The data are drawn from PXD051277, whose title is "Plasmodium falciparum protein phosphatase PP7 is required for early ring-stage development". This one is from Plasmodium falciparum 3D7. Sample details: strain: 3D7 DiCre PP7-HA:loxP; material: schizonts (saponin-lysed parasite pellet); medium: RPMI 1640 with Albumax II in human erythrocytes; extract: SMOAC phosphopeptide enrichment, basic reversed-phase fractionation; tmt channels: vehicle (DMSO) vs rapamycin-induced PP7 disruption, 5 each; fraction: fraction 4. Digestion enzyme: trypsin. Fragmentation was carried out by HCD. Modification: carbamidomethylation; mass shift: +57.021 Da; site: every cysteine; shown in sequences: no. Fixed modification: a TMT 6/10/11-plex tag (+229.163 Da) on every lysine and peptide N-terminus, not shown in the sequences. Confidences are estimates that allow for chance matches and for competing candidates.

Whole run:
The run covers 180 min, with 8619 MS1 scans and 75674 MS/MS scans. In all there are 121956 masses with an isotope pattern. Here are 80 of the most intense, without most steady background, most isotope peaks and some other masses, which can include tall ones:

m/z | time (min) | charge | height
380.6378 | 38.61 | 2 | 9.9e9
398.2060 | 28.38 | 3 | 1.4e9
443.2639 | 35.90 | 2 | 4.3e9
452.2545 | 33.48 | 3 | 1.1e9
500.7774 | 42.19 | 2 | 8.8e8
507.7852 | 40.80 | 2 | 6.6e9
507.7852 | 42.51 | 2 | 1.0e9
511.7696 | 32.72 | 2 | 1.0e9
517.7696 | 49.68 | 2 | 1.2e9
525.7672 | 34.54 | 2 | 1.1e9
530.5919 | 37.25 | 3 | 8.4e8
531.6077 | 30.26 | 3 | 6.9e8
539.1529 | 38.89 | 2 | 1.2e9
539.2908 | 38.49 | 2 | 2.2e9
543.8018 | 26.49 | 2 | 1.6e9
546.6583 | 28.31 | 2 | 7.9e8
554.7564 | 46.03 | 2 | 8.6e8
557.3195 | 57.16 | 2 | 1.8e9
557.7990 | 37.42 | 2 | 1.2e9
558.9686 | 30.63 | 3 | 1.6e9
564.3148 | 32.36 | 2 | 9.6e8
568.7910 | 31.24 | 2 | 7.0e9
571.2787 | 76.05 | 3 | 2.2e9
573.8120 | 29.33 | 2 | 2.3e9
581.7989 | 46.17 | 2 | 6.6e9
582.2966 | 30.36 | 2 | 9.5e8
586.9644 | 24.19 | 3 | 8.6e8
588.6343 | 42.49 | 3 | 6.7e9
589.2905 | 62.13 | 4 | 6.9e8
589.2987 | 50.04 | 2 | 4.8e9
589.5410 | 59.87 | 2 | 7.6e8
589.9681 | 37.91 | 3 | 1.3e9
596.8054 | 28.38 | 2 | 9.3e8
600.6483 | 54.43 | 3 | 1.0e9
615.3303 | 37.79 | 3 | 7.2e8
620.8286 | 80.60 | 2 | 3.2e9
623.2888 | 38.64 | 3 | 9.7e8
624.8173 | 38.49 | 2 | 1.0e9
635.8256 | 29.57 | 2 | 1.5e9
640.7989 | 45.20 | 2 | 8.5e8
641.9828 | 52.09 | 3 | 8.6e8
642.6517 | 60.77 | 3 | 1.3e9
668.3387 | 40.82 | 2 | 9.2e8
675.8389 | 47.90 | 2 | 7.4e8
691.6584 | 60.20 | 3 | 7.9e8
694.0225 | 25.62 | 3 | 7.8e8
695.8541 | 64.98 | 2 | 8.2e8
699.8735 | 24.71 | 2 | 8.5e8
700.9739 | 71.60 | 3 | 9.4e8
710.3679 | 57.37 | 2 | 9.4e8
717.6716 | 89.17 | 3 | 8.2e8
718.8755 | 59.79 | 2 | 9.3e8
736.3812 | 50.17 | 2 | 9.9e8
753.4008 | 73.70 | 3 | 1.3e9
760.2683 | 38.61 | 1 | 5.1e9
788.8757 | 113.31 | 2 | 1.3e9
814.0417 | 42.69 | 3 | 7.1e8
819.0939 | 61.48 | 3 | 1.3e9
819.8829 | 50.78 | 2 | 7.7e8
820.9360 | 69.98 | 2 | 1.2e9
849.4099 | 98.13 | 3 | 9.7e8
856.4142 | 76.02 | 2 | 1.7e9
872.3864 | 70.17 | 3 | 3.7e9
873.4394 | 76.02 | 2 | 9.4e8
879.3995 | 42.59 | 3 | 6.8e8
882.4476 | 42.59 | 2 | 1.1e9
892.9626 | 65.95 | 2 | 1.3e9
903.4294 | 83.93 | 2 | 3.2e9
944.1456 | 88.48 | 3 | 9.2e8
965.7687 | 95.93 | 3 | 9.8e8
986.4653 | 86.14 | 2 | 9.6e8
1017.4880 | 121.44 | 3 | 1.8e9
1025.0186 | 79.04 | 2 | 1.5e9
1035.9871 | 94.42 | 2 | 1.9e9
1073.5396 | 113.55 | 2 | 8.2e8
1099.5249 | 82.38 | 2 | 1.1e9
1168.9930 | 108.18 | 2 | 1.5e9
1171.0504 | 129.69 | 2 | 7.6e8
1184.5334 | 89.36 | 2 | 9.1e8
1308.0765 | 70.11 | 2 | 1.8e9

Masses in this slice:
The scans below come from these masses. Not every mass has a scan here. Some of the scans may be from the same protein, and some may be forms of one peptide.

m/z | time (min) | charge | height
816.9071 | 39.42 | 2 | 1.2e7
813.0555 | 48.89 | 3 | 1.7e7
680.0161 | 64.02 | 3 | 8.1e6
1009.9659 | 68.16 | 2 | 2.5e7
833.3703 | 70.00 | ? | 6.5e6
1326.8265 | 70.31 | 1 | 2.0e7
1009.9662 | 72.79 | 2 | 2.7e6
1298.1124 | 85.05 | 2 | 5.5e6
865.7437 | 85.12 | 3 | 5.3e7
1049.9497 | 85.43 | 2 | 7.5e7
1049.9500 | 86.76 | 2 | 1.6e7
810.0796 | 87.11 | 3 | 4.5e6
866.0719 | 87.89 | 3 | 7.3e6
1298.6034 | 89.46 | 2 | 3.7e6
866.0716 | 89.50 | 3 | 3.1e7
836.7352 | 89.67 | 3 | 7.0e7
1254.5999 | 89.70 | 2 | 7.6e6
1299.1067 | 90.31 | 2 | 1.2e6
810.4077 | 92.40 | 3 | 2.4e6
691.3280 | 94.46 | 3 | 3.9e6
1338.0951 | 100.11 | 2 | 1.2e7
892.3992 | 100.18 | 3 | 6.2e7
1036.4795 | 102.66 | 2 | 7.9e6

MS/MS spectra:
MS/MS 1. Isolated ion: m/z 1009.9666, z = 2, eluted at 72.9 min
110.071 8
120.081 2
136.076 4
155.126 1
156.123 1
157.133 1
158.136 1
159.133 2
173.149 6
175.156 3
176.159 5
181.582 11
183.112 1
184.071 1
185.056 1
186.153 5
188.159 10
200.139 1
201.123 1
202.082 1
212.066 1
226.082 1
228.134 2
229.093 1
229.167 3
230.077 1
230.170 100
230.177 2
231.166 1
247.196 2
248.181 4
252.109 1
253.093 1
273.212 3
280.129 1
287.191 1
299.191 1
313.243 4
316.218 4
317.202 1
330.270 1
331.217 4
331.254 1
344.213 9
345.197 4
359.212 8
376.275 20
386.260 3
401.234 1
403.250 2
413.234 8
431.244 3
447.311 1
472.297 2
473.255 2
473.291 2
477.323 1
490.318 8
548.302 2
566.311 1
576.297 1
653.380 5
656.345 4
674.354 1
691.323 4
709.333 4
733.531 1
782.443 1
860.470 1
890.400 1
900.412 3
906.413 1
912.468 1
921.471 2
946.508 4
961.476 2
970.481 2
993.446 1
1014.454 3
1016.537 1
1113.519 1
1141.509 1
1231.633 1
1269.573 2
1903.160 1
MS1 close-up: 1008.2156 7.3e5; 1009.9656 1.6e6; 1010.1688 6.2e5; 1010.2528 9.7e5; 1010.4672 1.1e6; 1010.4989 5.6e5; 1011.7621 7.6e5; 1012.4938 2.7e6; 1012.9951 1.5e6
Fragment assignments:
376.28	y1 +K
490.32	y2 +N
653.38	y3 +Y
344.21	b1 +N
431.24	b2 +S
709.33	b4 +YD
473.29	y2-NH3
413.23	b2-H2O
576.30	b3-H2O
691.32	b4-H2O
906.41	b6-H3PO4
993.45	b7-H3PO4
316.22	a1
403.25	a2
566.31	a3
120.08	imm(F)
136.08	imm(Y)
230.17	intact tag
Assignment: NSYDT(ph)NSFQYNK - moderate; or NSYDTNS(ph)FQYNK - very low
The site of the modification is ambiguous.

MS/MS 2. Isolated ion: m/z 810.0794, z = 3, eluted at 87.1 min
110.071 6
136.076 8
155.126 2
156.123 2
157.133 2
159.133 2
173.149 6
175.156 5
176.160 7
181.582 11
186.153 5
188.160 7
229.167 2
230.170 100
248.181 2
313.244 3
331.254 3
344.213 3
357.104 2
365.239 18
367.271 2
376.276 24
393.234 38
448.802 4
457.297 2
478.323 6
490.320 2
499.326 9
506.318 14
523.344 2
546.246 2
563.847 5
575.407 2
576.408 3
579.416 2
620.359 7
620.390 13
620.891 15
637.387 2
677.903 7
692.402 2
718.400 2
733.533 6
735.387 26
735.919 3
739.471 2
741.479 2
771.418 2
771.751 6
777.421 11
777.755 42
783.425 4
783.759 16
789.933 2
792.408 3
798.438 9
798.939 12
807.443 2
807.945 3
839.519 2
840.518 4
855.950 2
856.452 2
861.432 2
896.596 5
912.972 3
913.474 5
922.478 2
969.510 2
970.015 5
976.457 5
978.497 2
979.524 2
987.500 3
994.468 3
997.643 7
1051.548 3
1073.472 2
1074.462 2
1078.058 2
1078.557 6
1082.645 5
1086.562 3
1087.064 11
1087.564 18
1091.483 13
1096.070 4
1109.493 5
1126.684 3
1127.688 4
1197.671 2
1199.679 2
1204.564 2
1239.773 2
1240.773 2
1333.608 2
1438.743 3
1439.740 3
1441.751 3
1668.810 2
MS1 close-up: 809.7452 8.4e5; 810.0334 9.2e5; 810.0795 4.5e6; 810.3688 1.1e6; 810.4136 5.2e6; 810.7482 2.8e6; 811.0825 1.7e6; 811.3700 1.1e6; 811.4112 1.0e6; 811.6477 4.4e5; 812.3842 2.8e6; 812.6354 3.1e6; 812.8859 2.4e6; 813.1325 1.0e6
Fragment assignments:
376.28	y1 +K
733.53	y2 +K
367.27	y2²⁺
896.60	y3 +Y
448.80	y3²⁺
997.64	y4 +T
499.33	y4²⁺
1126.68	y5 +E
563.85	y5²⁺
1239.77	y6 +L
620.39	y6²⁺
677.90	y7²⁺ +D
393.23	b1 +Y
506.32	b2 +I
620.36	b3 +N
735.39	b4 +D
792.41	b5 +G
490.32	y4-H2O²⁺
798.44	y10-H3PO4²⁺
855.95	y11-H3PO4²⁺
912.97	y12-H3PO4²⁺
969.51	y13-H3PO4²⁺
861.43	b6-H3PO4
976.46	b7-H3PO4
1091.48	b8-H3PO4
1204.56	b9-H3PO4
1333.61	b10-H3PO4
365.24	a1
478.32	a2
777.42	precursor-H3PO4³⁺
136.08	imm(Y)
230.17	intact tag
620.89	y6²⁺ isotope
798.94	y10-H3PO4²⁺ isotope
856.45	y11-H3PO4²⁺ isotope
913.47	y12-H3PO4²⁺ isotope
970.02	y13-H3PO4²⁺ isotope
1127.69	y5 isotope
1240.77	y6 isotope
Assignment: YINDGS(ph)DDLETYKK - very high

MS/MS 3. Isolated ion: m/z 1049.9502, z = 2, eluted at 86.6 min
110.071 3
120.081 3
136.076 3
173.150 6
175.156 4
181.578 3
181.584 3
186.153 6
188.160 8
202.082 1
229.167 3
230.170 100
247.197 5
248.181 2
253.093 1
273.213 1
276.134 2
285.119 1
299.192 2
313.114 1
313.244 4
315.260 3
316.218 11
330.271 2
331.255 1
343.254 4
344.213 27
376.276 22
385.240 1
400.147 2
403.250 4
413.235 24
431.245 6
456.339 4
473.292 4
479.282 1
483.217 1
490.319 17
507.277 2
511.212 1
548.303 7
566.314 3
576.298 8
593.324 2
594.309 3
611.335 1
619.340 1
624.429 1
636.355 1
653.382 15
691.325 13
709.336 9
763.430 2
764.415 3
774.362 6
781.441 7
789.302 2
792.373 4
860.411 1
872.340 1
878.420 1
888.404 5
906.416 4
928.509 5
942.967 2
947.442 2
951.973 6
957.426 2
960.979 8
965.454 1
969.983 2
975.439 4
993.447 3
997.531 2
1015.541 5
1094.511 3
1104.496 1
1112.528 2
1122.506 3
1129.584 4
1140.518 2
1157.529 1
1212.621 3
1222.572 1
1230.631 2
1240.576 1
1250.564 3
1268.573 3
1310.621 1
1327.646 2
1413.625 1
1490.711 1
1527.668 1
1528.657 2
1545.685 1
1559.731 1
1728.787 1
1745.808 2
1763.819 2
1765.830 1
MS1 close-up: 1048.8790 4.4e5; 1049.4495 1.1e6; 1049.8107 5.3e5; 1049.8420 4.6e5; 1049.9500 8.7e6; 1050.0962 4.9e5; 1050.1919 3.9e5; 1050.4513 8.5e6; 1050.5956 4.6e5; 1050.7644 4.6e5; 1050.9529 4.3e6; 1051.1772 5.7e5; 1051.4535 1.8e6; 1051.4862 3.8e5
Fragment assignments:
376.28	y1 +K
490.32	y2 +N
653.38	y3 +Y
781.44	y4 +Q
928.51	y5 +F
344.21	b1 +N
511.21	b2 +S(ph)
789.30	b4 +YD
473.29	y2-NH3
636.36	y3-NH3
763.43	y4-H2O
764.42	y4-NH3
997.53	y6-H3PO4
1212.62	y8-H3PO4
1327.65	y9-H3PO4
1490.71	y10-H3PO4
413.24	b2-H3PO4
576.30	b3-H3PO4
691.33	b4-H3PO4
792.37	b5-H3PO4
872.34	b5-H2O
906.42	b6-H3PO4
316.22	a1
483.22	a2
120.08	imm(F)
136.08	imm(Y)
230.17	intact tag
Assignment: NS(ph)YDTNS(ph)FQYNK - low; or NS(ph)YDT(ph)NSFQYNK - low
The site of the modification is ambiguous.

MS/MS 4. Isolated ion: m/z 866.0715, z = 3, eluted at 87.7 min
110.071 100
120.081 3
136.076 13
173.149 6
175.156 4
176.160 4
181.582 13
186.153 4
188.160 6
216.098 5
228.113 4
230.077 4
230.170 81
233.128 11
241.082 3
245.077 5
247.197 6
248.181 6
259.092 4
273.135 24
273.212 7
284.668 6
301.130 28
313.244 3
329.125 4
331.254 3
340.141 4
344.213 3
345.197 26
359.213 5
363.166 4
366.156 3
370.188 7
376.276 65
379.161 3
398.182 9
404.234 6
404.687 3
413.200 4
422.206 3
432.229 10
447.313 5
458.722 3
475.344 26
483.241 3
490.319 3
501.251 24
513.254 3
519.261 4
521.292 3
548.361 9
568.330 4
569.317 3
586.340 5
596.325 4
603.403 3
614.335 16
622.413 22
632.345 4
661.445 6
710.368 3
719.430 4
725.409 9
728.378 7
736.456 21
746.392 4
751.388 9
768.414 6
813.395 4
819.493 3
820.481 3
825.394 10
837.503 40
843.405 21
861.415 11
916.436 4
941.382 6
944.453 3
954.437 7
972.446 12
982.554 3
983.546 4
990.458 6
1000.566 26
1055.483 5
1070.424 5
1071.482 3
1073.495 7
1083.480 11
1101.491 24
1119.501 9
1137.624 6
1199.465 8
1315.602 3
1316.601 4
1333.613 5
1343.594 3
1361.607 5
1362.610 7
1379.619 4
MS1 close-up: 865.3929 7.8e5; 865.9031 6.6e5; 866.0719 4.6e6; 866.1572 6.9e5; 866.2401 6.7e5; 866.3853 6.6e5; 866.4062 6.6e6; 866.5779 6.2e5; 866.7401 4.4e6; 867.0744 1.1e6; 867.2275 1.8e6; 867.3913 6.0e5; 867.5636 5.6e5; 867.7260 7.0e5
Fragment assignments:
376.28	y1 +K
475.34	y2 +V
622.41	y3 +F
736.46	y4 +N
837.50	y5 +T
1000.57	y6 +Y
1137.62	y7 +H
569.32	y7²⁺
345.20	b1 +N(deam)
941.38	b6
1070.42	b7 +E
1199.47	b8 +E
719.43	y4-NH3
819.49	y5-H2O
820.48	y5-NH3
982.55	y6-H2O
983.55	y6-NH3
501.25	b3-H3PO4
614.34	b4-H3PO4
728.38	b5-H3PO4
843.41	b6-H3PO4
972.45	b7-H3PO4
1101.49	b8-H3PO4
1361.61	b10-H3PO4
216.10	internal-TN
230.08	internal-ND
241.08	internal-EE-H2O
245.08	internal-DE
259.09	internal-EE
273.14	internal-YH-CO
301.13	internal-YH
363.17	internal-TNF
379.16	internal-YTN
398.18	internal-PYH
110.07	imm(H)
120.08	imm(F)
136.08	imm(Y)
230.17	intact tag
1362.61	b10-H3PO4 isotope
Assignment: N(deam)S(ph)SINDEEPYHYTNFVK - high

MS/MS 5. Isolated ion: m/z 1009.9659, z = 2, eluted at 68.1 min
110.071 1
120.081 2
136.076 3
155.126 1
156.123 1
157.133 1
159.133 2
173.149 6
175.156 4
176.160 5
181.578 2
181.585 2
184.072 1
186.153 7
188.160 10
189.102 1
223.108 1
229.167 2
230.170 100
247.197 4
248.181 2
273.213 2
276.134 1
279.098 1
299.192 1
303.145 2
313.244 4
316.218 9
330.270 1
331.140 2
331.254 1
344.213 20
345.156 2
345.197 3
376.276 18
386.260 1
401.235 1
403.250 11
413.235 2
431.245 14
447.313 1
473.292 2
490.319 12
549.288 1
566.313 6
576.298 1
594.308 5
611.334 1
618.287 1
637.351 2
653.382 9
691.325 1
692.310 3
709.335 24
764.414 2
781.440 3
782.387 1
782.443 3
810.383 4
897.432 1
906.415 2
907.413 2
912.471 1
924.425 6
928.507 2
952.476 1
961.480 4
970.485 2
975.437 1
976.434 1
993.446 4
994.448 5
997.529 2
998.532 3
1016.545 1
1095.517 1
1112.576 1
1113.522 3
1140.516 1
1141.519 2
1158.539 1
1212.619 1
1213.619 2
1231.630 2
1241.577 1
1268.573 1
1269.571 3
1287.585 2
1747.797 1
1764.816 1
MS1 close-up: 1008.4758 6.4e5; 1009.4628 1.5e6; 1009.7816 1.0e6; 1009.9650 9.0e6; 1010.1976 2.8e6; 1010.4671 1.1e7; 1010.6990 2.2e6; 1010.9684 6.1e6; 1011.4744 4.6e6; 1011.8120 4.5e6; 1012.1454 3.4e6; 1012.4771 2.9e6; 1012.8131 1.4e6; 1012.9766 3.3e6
Fragment assignments:
376.28	y1 +K
490.32	y2 +N
653.38	y3 +Y
781.44	y4 +Q
928.51	y5 +F
1095.52	y6 +S(ph)
344.21	b1 +N
431.25	b2 +S
594.31	b3 +Y
709.34	b4 +D
810.38	b5 +T
924.43	b6 +N
473.29	y2-NH3
764.41	y4-NH3
997.53	y6-H3PO4
1212.62	y8-H3PO4
413.24	b2-H2O
576.30	b3-H2O
691.33	b4-H2O
692.31	b4-NH3
906.42	b6-H2O
993.45	b7-H3PO4
1140.52	b8-H3PO4
1268.57	b9-H3PO4
316.22	a1
403.25	a2
566.31	a3
782.39	a5
276.13	internal-FQ
279.10	internal-YD
120.08	imm(F)
136.08	imm(Y)
230.17	intact tag
907.41	b6-H2O isotope
994.45	b7-H3PO4 isotope
998.53	y6-H3PO4 isotope
Assignment: NSYDTNS(ph)FQYNK - very high

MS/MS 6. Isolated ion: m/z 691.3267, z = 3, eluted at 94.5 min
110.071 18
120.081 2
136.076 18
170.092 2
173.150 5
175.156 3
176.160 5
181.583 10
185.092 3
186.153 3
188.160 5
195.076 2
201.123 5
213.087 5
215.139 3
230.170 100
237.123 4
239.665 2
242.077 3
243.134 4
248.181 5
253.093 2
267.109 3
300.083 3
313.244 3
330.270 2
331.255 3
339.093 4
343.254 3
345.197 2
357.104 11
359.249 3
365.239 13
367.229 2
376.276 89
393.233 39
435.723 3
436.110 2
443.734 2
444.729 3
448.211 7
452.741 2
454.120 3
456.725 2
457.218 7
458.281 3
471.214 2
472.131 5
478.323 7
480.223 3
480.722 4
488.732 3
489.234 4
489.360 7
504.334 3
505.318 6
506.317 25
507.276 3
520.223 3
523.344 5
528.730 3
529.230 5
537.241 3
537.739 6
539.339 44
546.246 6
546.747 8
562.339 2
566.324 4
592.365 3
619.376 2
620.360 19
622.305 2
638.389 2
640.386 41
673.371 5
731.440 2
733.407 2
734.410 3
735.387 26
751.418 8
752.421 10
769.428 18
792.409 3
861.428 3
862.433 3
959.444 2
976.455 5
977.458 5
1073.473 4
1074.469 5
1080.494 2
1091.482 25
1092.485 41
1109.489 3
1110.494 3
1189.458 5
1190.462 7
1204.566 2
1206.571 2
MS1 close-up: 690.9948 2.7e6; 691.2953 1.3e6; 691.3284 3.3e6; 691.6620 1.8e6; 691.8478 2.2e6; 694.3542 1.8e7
Fragment assignments:
376.28	y1 +K
539.34	y2 +Y
640.39	y3 +T
769.43	y4 +E
393.23	b1 +Y
506.32	b2 +I
620.36	b3 +N
735.39	b4 +D
792.41	b5 +G
1189.46	b8 +S(ph)DD
359.25	y1-NH3
751.42	y4-H2O
861.43	b6-H3PO4
976.46	b7-H3PO4
1091.48	b8-H3PO4
1204.57	b9-H3PO4
365.24	a1
478.32	a2
592.37	a3
215.14	internal-LE-CO
243.13	internal-LE
136.08	imm(Y)
230.17	intact tag
752.42	y4-H2O isotope
862.43	b6-H3PO4 isotope
977.46	b7-H3PO4 isotope
1092.49	b8-H3PO4 isotope
1190.46	b8 isotope
Assignment: YINDGS(ph)DDLETYK at M+1 - very high

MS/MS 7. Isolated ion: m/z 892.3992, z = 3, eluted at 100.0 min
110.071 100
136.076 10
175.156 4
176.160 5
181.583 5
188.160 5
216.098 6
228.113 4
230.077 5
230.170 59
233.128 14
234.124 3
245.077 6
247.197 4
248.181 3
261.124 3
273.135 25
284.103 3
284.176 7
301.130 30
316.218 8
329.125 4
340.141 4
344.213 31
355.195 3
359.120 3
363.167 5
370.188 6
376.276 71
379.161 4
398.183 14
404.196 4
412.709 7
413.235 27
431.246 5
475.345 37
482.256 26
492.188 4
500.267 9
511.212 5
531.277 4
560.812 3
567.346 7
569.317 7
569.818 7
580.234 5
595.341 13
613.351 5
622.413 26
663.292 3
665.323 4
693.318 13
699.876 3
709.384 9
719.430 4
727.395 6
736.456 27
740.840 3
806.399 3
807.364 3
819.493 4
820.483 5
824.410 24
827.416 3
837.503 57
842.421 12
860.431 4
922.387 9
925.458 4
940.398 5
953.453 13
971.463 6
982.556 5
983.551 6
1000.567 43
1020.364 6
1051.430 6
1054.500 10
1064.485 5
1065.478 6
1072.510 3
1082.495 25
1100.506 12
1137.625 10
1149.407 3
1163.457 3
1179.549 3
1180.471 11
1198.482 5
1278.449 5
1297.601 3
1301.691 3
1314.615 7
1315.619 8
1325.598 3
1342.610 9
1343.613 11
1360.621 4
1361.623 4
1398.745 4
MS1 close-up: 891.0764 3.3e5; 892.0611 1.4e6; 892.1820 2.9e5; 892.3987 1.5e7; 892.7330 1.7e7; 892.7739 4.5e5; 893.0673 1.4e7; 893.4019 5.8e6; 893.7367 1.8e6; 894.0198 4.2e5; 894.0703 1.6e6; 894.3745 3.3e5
Relative to scan 4, the neutral mass is about 78.98 Da heavier. Shared peaks include that scan's y1, y2, y3, y4, y5, y6, y7 and y7²⁺.
Fragment assignments:
376.28	y1 +K
475.35	y2 +V
622.41	y3 +F
736.46	y4 +N
837.50	y5 +T
1000.57	y6 +Y
1137.63	y7 +H
569.32	y7²⁺
344.21	b1 +N
511.21	b2 +S(ph)
940.40	b6
1198.48	b8 +EE
719.43	y4-NH3
819.49	y5-H2O
820.48	y5-NH3
982.56	y6-H2O
413.24	b2-H3PO4
500.27	b3-H3PO4
580.23	b3-H2O
613.35	b4-H3PO4
693.32	b4-H2O
727.40	b5-H3PO4
807.36	b5-H2O
842.42	b6-H3PO4
922.39	b6-H2O
971.46	b7-H3PO4
1051.43	b7-H2O
1100.51	b8-H3PO4
1180.47	b8-H2O
316.22	a1
216.10	internal-TN
230.08	internal-ND
245.08	internal-DE
273.14	internal-HY-CO
301.13	internal-HY
359.12	internal-NDE
363.17	internal-TNF
379.16	internal-YTN
110.07	imm(H)
136.08	imm(Y)
230.17	intact tag
569.82	y7²⁺ isotope
983.55	y6-H2O isotope
Assignment: NS(ph)SINDEEPY(ph)HYTNFVK - high; or NSS(ph)INDEEPY(ph)HYTNFVK - very low
The site of the modification is ambiguous.

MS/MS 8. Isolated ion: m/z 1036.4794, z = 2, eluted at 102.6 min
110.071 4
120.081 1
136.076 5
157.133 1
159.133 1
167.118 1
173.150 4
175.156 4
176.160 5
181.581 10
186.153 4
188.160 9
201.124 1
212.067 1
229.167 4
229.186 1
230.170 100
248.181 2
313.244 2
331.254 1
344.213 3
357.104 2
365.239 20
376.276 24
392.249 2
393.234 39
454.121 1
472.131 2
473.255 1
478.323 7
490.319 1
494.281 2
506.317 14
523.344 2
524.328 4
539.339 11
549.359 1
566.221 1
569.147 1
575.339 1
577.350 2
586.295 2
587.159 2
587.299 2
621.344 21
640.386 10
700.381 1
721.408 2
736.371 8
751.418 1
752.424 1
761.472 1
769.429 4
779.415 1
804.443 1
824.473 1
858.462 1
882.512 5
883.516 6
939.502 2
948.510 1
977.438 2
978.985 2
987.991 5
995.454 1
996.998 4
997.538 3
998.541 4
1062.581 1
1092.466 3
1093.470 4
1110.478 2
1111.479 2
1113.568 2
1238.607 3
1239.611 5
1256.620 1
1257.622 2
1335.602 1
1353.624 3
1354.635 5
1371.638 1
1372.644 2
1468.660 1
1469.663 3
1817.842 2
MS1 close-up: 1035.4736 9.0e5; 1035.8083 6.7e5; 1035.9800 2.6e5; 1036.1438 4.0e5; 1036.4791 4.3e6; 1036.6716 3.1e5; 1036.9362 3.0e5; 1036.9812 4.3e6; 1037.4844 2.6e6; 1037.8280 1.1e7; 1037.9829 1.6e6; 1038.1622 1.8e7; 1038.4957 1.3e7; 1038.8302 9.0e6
Fragment assignments:
376.28	y1 +K
539.34	y2 +Y
640.39	y3 +T
769.43	y4 +E
882.51	y5 +L
997.54	y6 +D
393.23	b1 +Y
506.32	b2 +I
751.42	y4-H2O
1238.61	y9-H3PO4
365.24	a1
478.32	a2
136.08	imm(Y)
230.17	intact tag
752.42	y4-H2O isotope
883.52	y5 isotope
998.54	y6 isotope
1239.61	y9-H3PO4 isotope
Assignment: YINDGS(ph)DDLETYK at M+1 - high

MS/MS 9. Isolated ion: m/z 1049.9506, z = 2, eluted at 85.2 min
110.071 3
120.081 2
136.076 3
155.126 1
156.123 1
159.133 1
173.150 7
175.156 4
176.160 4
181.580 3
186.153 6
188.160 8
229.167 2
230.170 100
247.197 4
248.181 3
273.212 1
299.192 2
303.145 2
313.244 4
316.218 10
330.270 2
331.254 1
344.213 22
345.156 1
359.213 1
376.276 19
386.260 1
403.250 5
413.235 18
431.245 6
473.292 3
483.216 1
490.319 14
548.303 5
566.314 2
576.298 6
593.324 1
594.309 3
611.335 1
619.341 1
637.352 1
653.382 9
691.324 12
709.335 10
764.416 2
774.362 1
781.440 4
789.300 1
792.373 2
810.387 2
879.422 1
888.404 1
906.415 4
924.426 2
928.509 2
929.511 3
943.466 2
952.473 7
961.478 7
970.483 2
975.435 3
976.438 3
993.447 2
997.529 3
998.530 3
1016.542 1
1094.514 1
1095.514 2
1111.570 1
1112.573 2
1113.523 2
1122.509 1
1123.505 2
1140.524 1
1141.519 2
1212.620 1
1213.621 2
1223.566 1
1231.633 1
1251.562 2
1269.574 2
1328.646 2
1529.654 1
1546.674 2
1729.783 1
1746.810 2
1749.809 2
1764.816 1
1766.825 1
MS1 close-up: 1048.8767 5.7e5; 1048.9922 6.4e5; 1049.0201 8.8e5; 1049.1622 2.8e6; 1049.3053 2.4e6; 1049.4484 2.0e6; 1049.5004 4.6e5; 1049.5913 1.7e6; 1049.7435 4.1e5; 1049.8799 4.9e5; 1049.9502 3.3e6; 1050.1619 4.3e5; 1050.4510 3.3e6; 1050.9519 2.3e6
Compared with scan 5, this peptide measures about 79.97 Da heavier. Recurring here: that scan's b1, y1, y2, y3, y4, y5 and y6. Moved by the same mass: that scan's b4 to 789.30.
Fragment assignments:
376.28	y1 +K
490.32	y2 +N
653.38	y3 +Y
781.44	y4 +Q
928.51	y5 +F
1095.51	y6 +S(ph)
344.21	b1 +N
789.30	b4 +S(ph)YD
473.29	y2-NH3
764.42	y4-NH3
997.53	y6-H3PO4
1111.57	y7-H3PO4
1212.62	y8-H3PO4
413.24	b2-H3PO4
576.30	b3-H3PO4
691.32	b4-H3PO4
792.37	b5-H3PO4
906.42	b6-H3PO4
316.22	a1
483.22	a2
120.08	imm(F)
136.08	imm(Y)
230.17	intact tag
929.51	y5 isotope
Assignment: NS(ph)YDTNS(ph)FQYNK - moderate; or NSYDT(ph)NS(ph)FQYNK - very low
The site of the modification is ambiguous.

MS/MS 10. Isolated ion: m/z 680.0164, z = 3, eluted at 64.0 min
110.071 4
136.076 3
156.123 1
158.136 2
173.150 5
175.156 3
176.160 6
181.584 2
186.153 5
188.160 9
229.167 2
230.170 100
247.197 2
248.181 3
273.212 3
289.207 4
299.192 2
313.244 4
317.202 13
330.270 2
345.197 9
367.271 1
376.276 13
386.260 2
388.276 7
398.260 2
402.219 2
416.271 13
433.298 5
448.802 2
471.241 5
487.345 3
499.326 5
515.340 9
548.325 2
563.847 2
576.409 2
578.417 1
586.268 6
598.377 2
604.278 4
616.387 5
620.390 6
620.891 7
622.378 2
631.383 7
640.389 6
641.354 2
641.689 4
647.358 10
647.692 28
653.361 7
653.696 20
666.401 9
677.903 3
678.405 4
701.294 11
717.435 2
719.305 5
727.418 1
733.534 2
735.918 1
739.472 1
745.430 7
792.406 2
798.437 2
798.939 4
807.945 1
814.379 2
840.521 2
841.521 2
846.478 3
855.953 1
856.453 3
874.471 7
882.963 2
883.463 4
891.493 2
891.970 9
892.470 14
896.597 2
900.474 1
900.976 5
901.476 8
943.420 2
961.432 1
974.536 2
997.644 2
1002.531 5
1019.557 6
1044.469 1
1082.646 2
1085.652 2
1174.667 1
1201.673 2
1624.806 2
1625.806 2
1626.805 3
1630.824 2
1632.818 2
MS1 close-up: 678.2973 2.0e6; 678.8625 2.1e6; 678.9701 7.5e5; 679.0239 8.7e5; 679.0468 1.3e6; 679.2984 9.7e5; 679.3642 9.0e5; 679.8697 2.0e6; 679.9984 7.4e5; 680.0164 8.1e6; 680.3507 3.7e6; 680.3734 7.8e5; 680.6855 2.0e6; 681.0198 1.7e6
Against scan 2, this peptide measures about 390.19 Da lighter. Shared peaks include that scan's y2²⁺, y3, y3²⁺, y4, y4²⁺, y5²⁺, y6²⁺ and y7²⁺. Shifted by that mass: that scan's b4 to 345.20 (b1 here), b5 to 402.22 (b2 here).
Fragment assignments:
376.28	y1 +K
733.53	y2 +K
367.27	y2²⁺
896.60	y3 +Y
448.80	y3²⁺
997.64	y4 +T
499.33	y4²⁺
563.85	y5²⁺ +E
620.39	y6²⁺ +L
677.90	y7²⁺ +D
345.20	b1 +D
402.22	b2 +G
798.44	y10-H3PO4²⁺
471.24	b3-H3PO4
586.27	b4-H3PO4
701.29	b5-H3PO4
814.38	b6-H3PO4
943.42	b7-H3PO4
1044.47	b8-H3PO4
317.20	a1
647.36	precursor-H3PO4³⁺
136.08	imm(Y)
230.17	intact tag
620.89	y6²⁺ isotope
678.41	y7²⁺ isotope
798.94	y10-H3PO4²⁺ isotope
Assignment: DGS(ph)DDLETYKK - very high

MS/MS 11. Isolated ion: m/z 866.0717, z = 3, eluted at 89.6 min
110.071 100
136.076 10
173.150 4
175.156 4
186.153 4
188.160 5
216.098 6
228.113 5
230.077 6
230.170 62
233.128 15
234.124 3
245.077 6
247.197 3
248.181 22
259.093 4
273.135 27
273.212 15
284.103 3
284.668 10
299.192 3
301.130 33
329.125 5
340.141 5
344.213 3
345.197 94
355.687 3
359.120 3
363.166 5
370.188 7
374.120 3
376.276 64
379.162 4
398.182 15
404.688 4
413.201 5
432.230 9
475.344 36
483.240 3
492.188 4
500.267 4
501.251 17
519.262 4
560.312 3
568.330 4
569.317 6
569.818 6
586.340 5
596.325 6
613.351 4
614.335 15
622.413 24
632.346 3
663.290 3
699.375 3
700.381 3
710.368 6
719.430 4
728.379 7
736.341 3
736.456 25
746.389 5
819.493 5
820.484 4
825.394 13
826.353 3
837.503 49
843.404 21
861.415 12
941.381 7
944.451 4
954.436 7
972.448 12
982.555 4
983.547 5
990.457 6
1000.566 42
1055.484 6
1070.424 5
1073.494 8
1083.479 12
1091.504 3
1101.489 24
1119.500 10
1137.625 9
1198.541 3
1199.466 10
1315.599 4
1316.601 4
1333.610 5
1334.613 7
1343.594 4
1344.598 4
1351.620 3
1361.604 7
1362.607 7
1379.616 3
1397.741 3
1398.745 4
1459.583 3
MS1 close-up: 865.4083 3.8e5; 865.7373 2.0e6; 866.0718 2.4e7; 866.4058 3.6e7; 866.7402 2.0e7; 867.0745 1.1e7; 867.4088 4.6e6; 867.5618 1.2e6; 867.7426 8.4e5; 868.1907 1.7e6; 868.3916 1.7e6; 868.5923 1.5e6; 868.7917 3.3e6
Same precursor as scan 4, but 2 min later. A modification may sit on another residue here, which would move the fragments between the two sites. The peaks in common include scan 4's y1, y2, y3, y4, y5, y6, y7 and y7²⁺.
Fragment assignments:
376.28	y1 +K
475.34	y2 +V
622.41	y3 +F
736.46	y4 +N
837.50	y5 +T
1000.57	y6 +Y
1137.63	y7 +H
569.32	y7²⁺
1397.74	y9 +PY
699.38	y9²⁺
345.20	b1 +N(deam)
432.23	b2 +S
826.35	b5 +S(ph)IN
941.38	b6 +D
1070.42	b7 +E
1199.47	b8 +E
1459.58	b10 +PY
719.43	y4-NH3
819.49	y5-H2O
820.48	y5-NH3
982.56	y6-H2O
983.55	y6-NH3
560.31	y7-H2O²⁺
501.25	b3-H3PO4
614.34	b4-H3PO4
728.38	b5-H3PO4
843.40	b6-H3PO4
972.45	b7-H3PO4
1101.49	b8-H3PO4
1198.54	b9-H3PO4
1361.60	b10-H3PO4
216.10	internal-TN
230.08	internal-ND
245.08	internal-DE
259.09	internal-EE
273.14	internal-YH-CO
301.13	internal-YH
359.12	internal-NDE
363.17	internal-TNF
374.12	internal-DEE
379.16	internal-YTN
398.18	internal-PYH
110.07	imm(H)
136.08	imm(Y)
230.17	intact tag
569.82	y7²⁺ isotope
1362.61	b10-H3PO4 isotope
1398.75	y9 isotope
Assignment: N(deam)SS(ph)INDEEPYHYTNFVK - high

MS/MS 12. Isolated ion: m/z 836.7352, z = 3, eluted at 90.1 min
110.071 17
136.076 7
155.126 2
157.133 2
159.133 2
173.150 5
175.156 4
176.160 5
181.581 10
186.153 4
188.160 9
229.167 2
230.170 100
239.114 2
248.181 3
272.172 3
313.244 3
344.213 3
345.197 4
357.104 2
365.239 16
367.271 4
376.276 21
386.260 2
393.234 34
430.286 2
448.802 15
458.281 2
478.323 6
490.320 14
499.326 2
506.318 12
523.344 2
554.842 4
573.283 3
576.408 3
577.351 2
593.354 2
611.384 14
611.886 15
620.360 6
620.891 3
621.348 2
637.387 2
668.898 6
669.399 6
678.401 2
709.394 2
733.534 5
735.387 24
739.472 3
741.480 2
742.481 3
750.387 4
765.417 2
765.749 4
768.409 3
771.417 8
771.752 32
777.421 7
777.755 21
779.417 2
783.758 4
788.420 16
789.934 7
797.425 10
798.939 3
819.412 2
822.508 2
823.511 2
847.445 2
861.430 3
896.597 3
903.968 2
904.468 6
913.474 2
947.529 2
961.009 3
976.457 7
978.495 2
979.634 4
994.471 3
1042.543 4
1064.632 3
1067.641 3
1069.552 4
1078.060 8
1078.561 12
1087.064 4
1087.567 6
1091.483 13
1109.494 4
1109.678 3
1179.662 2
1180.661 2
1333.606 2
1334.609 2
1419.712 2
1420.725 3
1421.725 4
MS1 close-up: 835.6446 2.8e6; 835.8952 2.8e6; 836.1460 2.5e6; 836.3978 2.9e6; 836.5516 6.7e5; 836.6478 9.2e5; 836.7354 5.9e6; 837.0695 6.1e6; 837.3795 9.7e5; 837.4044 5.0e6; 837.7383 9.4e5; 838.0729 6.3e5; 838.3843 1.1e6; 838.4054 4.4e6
Compared with scan 2, this peptide measures about 79.97 Da heavier. Shared peaks include that scan's b2, b3, b4, y1, y2, y2²⁺, y3 and y3²⁺.
Fragment assignments:
376.28	y1 +K
733.53	y2 +K
367.27	y2²⁺
896.60	y3 +Y
448.80	y3²⁺
393.23	b1 +Y
506.32	b2 +I
620.36	b3 +N
735.39	b4 +D
979.63	y4-H3PO4
490.32	y4-H3PO4²⁺
554.84	y5-H3PO4²⁺
611.38	y6-H3PO4²⁺
668.90	y7-H3PO4²⁺
861.43	b6-H3PO4
976.46	b7-H3PO4
1091.48	b8-H3PO4
1333.61	b10-H3PO4
365.24	a1
478.32	a2
136.08	imm(Y)
230.17	intact tag
611.89	y6-H3PO4²⁺ isotope
669.40	y7-H3PO4²⁺ isotope
1334.61	b10-H3PO4 isotope
Assignment: YINDGS(ph)DDLET(ph)YKK - very high

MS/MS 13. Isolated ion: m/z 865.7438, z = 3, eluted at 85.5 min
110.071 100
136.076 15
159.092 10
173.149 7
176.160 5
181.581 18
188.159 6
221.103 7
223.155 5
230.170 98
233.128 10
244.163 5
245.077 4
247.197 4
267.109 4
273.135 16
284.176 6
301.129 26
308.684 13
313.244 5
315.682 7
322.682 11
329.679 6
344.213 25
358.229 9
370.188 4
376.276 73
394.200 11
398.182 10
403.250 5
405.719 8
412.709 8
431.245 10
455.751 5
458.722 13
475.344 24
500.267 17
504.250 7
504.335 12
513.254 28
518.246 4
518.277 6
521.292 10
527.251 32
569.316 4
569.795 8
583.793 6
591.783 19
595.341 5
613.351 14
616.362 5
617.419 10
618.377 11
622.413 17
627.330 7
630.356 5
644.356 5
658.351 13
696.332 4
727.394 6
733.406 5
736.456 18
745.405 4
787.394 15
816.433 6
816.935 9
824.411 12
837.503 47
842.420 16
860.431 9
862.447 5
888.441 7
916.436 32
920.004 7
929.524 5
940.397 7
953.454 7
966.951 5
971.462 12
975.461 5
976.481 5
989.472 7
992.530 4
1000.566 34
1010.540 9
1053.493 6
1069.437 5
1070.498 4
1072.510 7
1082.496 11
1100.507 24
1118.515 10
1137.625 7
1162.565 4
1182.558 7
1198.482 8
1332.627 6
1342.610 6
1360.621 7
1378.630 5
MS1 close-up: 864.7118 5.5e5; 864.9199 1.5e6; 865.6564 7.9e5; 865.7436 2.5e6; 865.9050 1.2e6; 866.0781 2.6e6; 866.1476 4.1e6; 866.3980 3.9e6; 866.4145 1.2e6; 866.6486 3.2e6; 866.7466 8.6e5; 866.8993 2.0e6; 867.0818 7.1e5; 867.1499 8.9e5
Against scan 7, the neutral mass is about 79.97 Da lighter. The peaks in common include that scan's y1, y2, y3, y4, y5, y6, y7 and y7²⁺. Moved by the same mass: scan 7's b2 to 431.25.
Fragment assignments:
376.28	y1 +K
475.34	y2 +V
622.41	y3 +F
736.46	y4 +N
837.50	y5 +T
1000.57	y6 +Y
1137.63	y7 +H
569.32	y7²⁺
344.21	b1 +N
431.25	b2 +S
940.40	b6
1069.44	b7 +E
1198.48	b8 +E
500.27	b3-H3PO4
613.35	b4-H3PO4
727.39	b5-H3PO4
842.42	b6-H3PO4
971.46	b7-H3PO4
1100.51	b8-H3PO4
1360.62	b10-H3PO4
403.25	a2
398.18	internal-PYH
110.07	imm(H)
136.08	imm(Y)
230.17	intact tag
Assignment: NSS(ph)INDEEPYHYTNFVK - high

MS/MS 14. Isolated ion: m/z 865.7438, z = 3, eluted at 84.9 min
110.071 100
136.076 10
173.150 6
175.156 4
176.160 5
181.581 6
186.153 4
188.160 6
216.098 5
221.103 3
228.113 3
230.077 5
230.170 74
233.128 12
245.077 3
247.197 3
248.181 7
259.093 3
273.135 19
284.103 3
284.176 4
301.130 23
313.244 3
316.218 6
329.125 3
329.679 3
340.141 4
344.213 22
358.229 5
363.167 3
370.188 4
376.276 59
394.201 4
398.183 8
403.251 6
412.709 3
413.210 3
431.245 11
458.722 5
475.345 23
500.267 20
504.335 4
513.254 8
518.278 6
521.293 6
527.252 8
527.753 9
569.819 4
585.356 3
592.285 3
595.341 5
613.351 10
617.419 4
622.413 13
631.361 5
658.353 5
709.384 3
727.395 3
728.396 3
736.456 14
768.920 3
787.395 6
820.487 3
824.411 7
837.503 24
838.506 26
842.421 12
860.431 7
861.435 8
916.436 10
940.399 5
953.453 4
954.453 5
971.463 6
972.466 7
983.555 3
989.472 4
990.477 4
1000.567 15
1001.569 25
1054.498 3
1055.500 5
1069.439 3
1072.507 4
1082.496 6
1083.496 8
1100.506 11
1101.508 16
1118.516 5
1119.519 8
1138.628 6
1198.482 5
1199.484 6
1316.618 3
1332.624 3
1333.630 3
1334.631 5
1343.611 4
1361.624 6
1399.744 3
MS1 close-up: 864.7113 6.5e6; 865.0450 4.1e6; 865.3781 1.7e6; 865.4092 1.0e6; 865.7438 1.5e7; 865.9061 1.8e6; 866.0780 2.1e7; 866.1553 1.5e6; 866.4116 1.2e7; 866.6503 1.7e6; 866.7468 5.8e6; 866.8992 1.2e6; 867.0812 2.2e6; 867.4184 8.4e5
Same precursor as scan 13. The peaks in common include that scan's b7, b8, y1, y2, y3, y4, y5 and y6.
Fragment assignments:
376.28	y1 +K
475.35	y2 +V
622.41	y3 +F
736.46	y4 +N
837.50	y5 +T
1000.57	y6 +Y
344.21	b1 +N
431.25	b2 +S
940.40	b6
1069.44	b7 +E
1198.48	b8 +E
500.27	b3-H3PO4
613.35	b4-H3PO4
727.40	b5-H3PO4
842.42	b6-H3PO4
971.46	b7-H3PO4
1100.51	b8-H3PO4
316.22	a1
403.25	a2
216.10	internal-TN
230.08	internal-ND
245.08	internal-DE
259.09	internal-EE
273.14	internal-YH-CO
301.13	internal-YH
363.17	internal-TNF
398.18	internal-PYH
110.07	imm(H)
136.08	imm(Y)
230.17	intact tag
972.47	b7-H3PO4 isotope
1199.48	b8 isotope
Assignment: NSS(ph)INDEEPYHYTNFVK - low; or NSSINDEEPY(ph)HYTNFVK - low
The site of the modification is ambiguous.

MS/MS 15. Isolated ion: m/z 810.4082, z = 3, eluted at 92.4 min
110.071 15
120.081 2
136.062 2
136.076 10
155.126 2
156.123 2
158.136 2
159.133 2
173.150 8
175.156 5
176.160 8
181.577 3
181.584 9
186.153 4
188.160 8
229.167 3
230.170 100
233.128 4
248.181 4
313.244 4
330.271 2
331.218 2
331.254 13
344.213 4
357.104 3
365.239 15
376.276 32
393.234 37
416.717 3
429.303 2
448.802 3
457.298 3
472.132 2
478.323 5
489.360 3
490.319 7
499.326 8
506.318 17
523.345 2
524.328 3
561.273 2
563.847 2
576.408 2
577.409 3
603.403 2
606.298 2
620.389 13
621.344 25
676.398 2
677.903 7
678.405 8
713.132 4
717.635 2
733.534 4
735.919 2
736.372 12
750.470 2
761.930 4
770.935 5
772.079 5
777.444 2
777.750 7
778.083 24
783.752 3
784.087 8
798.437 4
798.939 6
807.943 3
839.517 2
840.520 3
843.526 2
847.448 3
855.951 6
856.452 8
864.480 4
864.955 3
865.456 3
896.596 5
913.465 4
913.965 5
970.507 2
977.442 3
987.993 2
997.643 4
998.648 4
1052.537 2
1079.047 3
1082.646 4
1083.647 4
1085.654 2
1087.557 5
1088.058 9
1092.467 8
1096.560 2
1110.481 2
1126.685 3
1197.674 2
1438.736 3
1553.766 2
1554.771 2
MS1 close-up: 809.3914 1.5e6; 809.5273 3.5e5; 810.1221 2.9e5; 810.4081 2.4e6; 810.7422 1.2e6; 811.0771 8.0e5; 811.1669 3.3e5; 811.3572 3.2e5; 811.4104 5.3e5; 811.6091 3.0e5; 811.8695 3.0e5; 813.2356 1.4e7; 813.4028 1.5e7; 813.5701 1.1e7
Fragment assignments:
376.28	y1 +K
733.53	y2 +K
896.60	y3 +Y
448.80	y3²⁺
997.64	y4 +T
499.33	y4²⁺
1126.69	y5 +E
563.85	y5²⁺
620.39	y6²⁺ +L
677.90	y7²⁺ +D
393.23	b1 +Y
506.32	b2 +I
490.32	y4-H2O²⁺
798.44	y10-H3PO4²⁺
855.95	y11-H3PO4²⁺
365.24	a1
478.32	a2
136.08	imm(Y)
230.17	intact tag
678.41	y7²⁺ isotope
798.94	y10-H3PO4²⁺ isotope
856.45	y11-H3PO4²⁺ isotope
998.65	y4 isotope
Assignment: YINDGS(ph)DDLETYKK at M+1 - moderate

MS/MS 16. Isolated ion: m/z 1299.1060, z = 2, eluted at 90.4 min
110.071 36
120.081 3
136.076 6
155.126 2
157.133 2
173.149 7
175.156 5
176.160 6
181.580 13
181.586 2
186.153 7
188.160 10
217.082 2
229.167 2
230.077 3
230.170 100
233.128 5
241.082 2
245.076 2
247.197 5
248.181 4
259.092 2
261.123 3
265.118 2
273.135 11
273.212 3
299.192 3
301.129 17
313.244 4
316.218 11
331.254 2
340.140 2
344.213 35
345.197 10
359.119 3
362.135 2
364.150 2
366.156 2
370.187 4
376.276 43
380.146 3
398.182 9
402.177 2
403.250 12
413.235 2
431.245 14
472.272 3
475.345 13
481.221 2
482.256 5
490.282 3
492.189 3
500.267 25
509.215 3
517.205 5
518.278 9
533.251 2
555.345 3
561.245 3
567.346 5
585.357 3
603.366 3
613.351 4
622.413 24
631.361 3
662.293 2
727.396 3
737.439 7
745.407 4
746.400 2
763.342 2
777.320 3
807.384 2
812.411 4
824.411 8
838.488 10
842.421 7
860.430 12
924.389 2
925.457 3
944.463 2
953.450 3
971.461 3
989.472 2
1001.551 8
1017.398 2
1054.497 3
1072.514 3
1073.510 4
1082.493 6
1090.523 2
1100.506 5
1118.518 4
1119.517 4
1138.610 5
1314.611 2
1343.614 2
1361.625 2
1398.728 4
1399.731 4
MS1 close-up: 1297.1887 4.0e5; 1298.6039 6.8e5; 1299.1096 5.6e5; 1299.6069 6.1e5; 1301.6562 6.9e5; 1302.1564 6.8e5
Fragment assignments:
376.28	y1 +K
475.35	y2 +V
622.41	y3 +F
737.44	y4 +N(deam)
838.49	y5 +T
1001.55	y6 +Y
1138.61	y7 +H
344.21	b1 +N
431.25	b2 +S
518.28	b3 +S
631.36	b4 +I
745.41	b5 +N
860.43	b6 +D
989.47	b7 +E
1118.52	b8 +E
413.24	b2-H2O
500.27	b3-H2O
613.35	b4-H2O
727.40	b5-H2O
842.42	b6-H2O
971.46	b7-H2O
1100.51	b8-H2O
316.22	a1
403.25	a2
490.28	a3
603.37	a4
1090.52	a8
217.08	internal-TN(deam)
230.08	internal-ND
241.08	internal-EE-H2O
245.08	internal-DE
259.09	internal-EE
265.12	internal-YT
273.14	internal-HY-CO
301.13	internal-HY
359.12	internal-NDE
362.14	internal-YTN(deam)-H2O
364.15	internal-TN(deam)F
380.15	internal-YTN(deam)
402.18	internal-HYT
517.21	internal-HYTN(deam)
110.07	imm(H)
120.08	imm(F)
136.08	imm(Y)
230.17	intact tag
1119.52	b8 isotope
Assignment: NSSINDEEPY(ph)HYTN(deam)FVK at M+1 - high

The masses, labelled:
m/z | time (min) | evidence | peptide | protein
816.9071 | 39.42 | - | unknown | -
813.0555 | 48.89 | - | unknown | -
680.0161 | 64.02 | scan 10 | DGS(ph)DDLETYKK | Uncharacterized protein (Q8IB63)
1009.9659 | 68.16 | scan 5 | NSYDTNS(ph)FQYNK | Uncharacterized protein (Q8IB63)
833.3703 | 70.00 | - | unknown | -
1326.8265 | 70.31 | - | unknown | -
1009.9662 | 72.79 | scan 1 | NSYDT(ph)NSFQYNK (site uncertain) | Uncharacterized protein (Q8IB63)
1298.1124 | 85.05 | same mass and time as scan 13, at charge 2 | NSS(ph)INDEEPYHYTNFVK | Uncharacterized protein (Q8IB63)
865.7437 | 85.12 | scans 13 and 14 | NSS(ph)INDEEPYHYTNFVK | Uncharacterized protein (Q8IB63)
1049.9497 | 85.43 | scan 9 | NS(ph)YDTNS(ph)FQYNK (site uncertain) | Uncharacterized protein (Q8IB63)
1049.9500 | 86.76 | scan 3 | NS(ph)YDTNS(ph)FQYNK (site uncertain) | Uncharacterized protein (Q8IB63)
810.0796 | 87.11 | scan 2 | YINDGS(ph)DDLETYKK | Uncharacterized protein (Q8IB63)
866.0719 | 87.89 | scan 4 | N(deam)S(ph)SINDEEPYHYTNFVK | Uncharacterized protein (Q8IB63)
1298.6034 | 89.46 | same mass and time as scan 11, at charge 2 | N(deam)SS(ph)INDEEPYHYTNFVK | Uncharacterized protein (Q8IB63)
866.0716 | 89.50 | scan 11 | N(deam)SS(ph)INDEEPYHYTNFVK | Uncharacterized protein (Q8IB63)
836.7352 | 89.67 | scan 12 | YINDGS(ph)DDLET(ph)YKK | Uncharacterized protein (Q8IB63)
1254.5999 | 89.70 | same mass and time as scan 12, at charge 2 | YINDGS(ph)DDLET(ph)YKK | Uncharacterized protein (Q8IB63)
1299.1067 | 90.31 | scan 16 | NSSINDEEPY(ph)HYTN(deam)FVK at M+1 | Uncharacterized protein (Q8IB63)
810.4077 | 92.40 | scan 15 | YINDGS(ph)DDLETYKK at M+1 (uncertain) | Uncharacterized protein (Q8IB63), if the peptide is right
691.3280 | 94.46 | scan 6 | YINDGS(ph)DDLETYK at M+1 | Uncharacterized protein (Q8IB63)
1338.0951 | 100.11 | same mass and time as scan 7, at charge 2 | NS(ph)SINDEEPY(ph)HYTNFVK (site uncertain) | Uncharacterized protein (Q8IB63)
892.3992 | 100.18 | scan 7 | NS(ph)SINDEEPY(ph)HYTNFVK (site uncertain) | Uncharacterized protein (Q8IB63)
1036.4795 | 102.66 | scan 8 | YINDGS(ph)DDLETYK at M+1 | Uncharacterized protein (Q8IB63)

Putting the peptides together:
- Scans 1, 2, 3, 4, 5, 6, 7, 8, 9, 10, 11, 12, 13, 14 and 16: 5 peptides of Uncharacterized protein (PF3D7_0822900, Q8IB63). These scans cover residues 546-576 and 613-624 of its 1176 residues. Scan 15 may belong here too.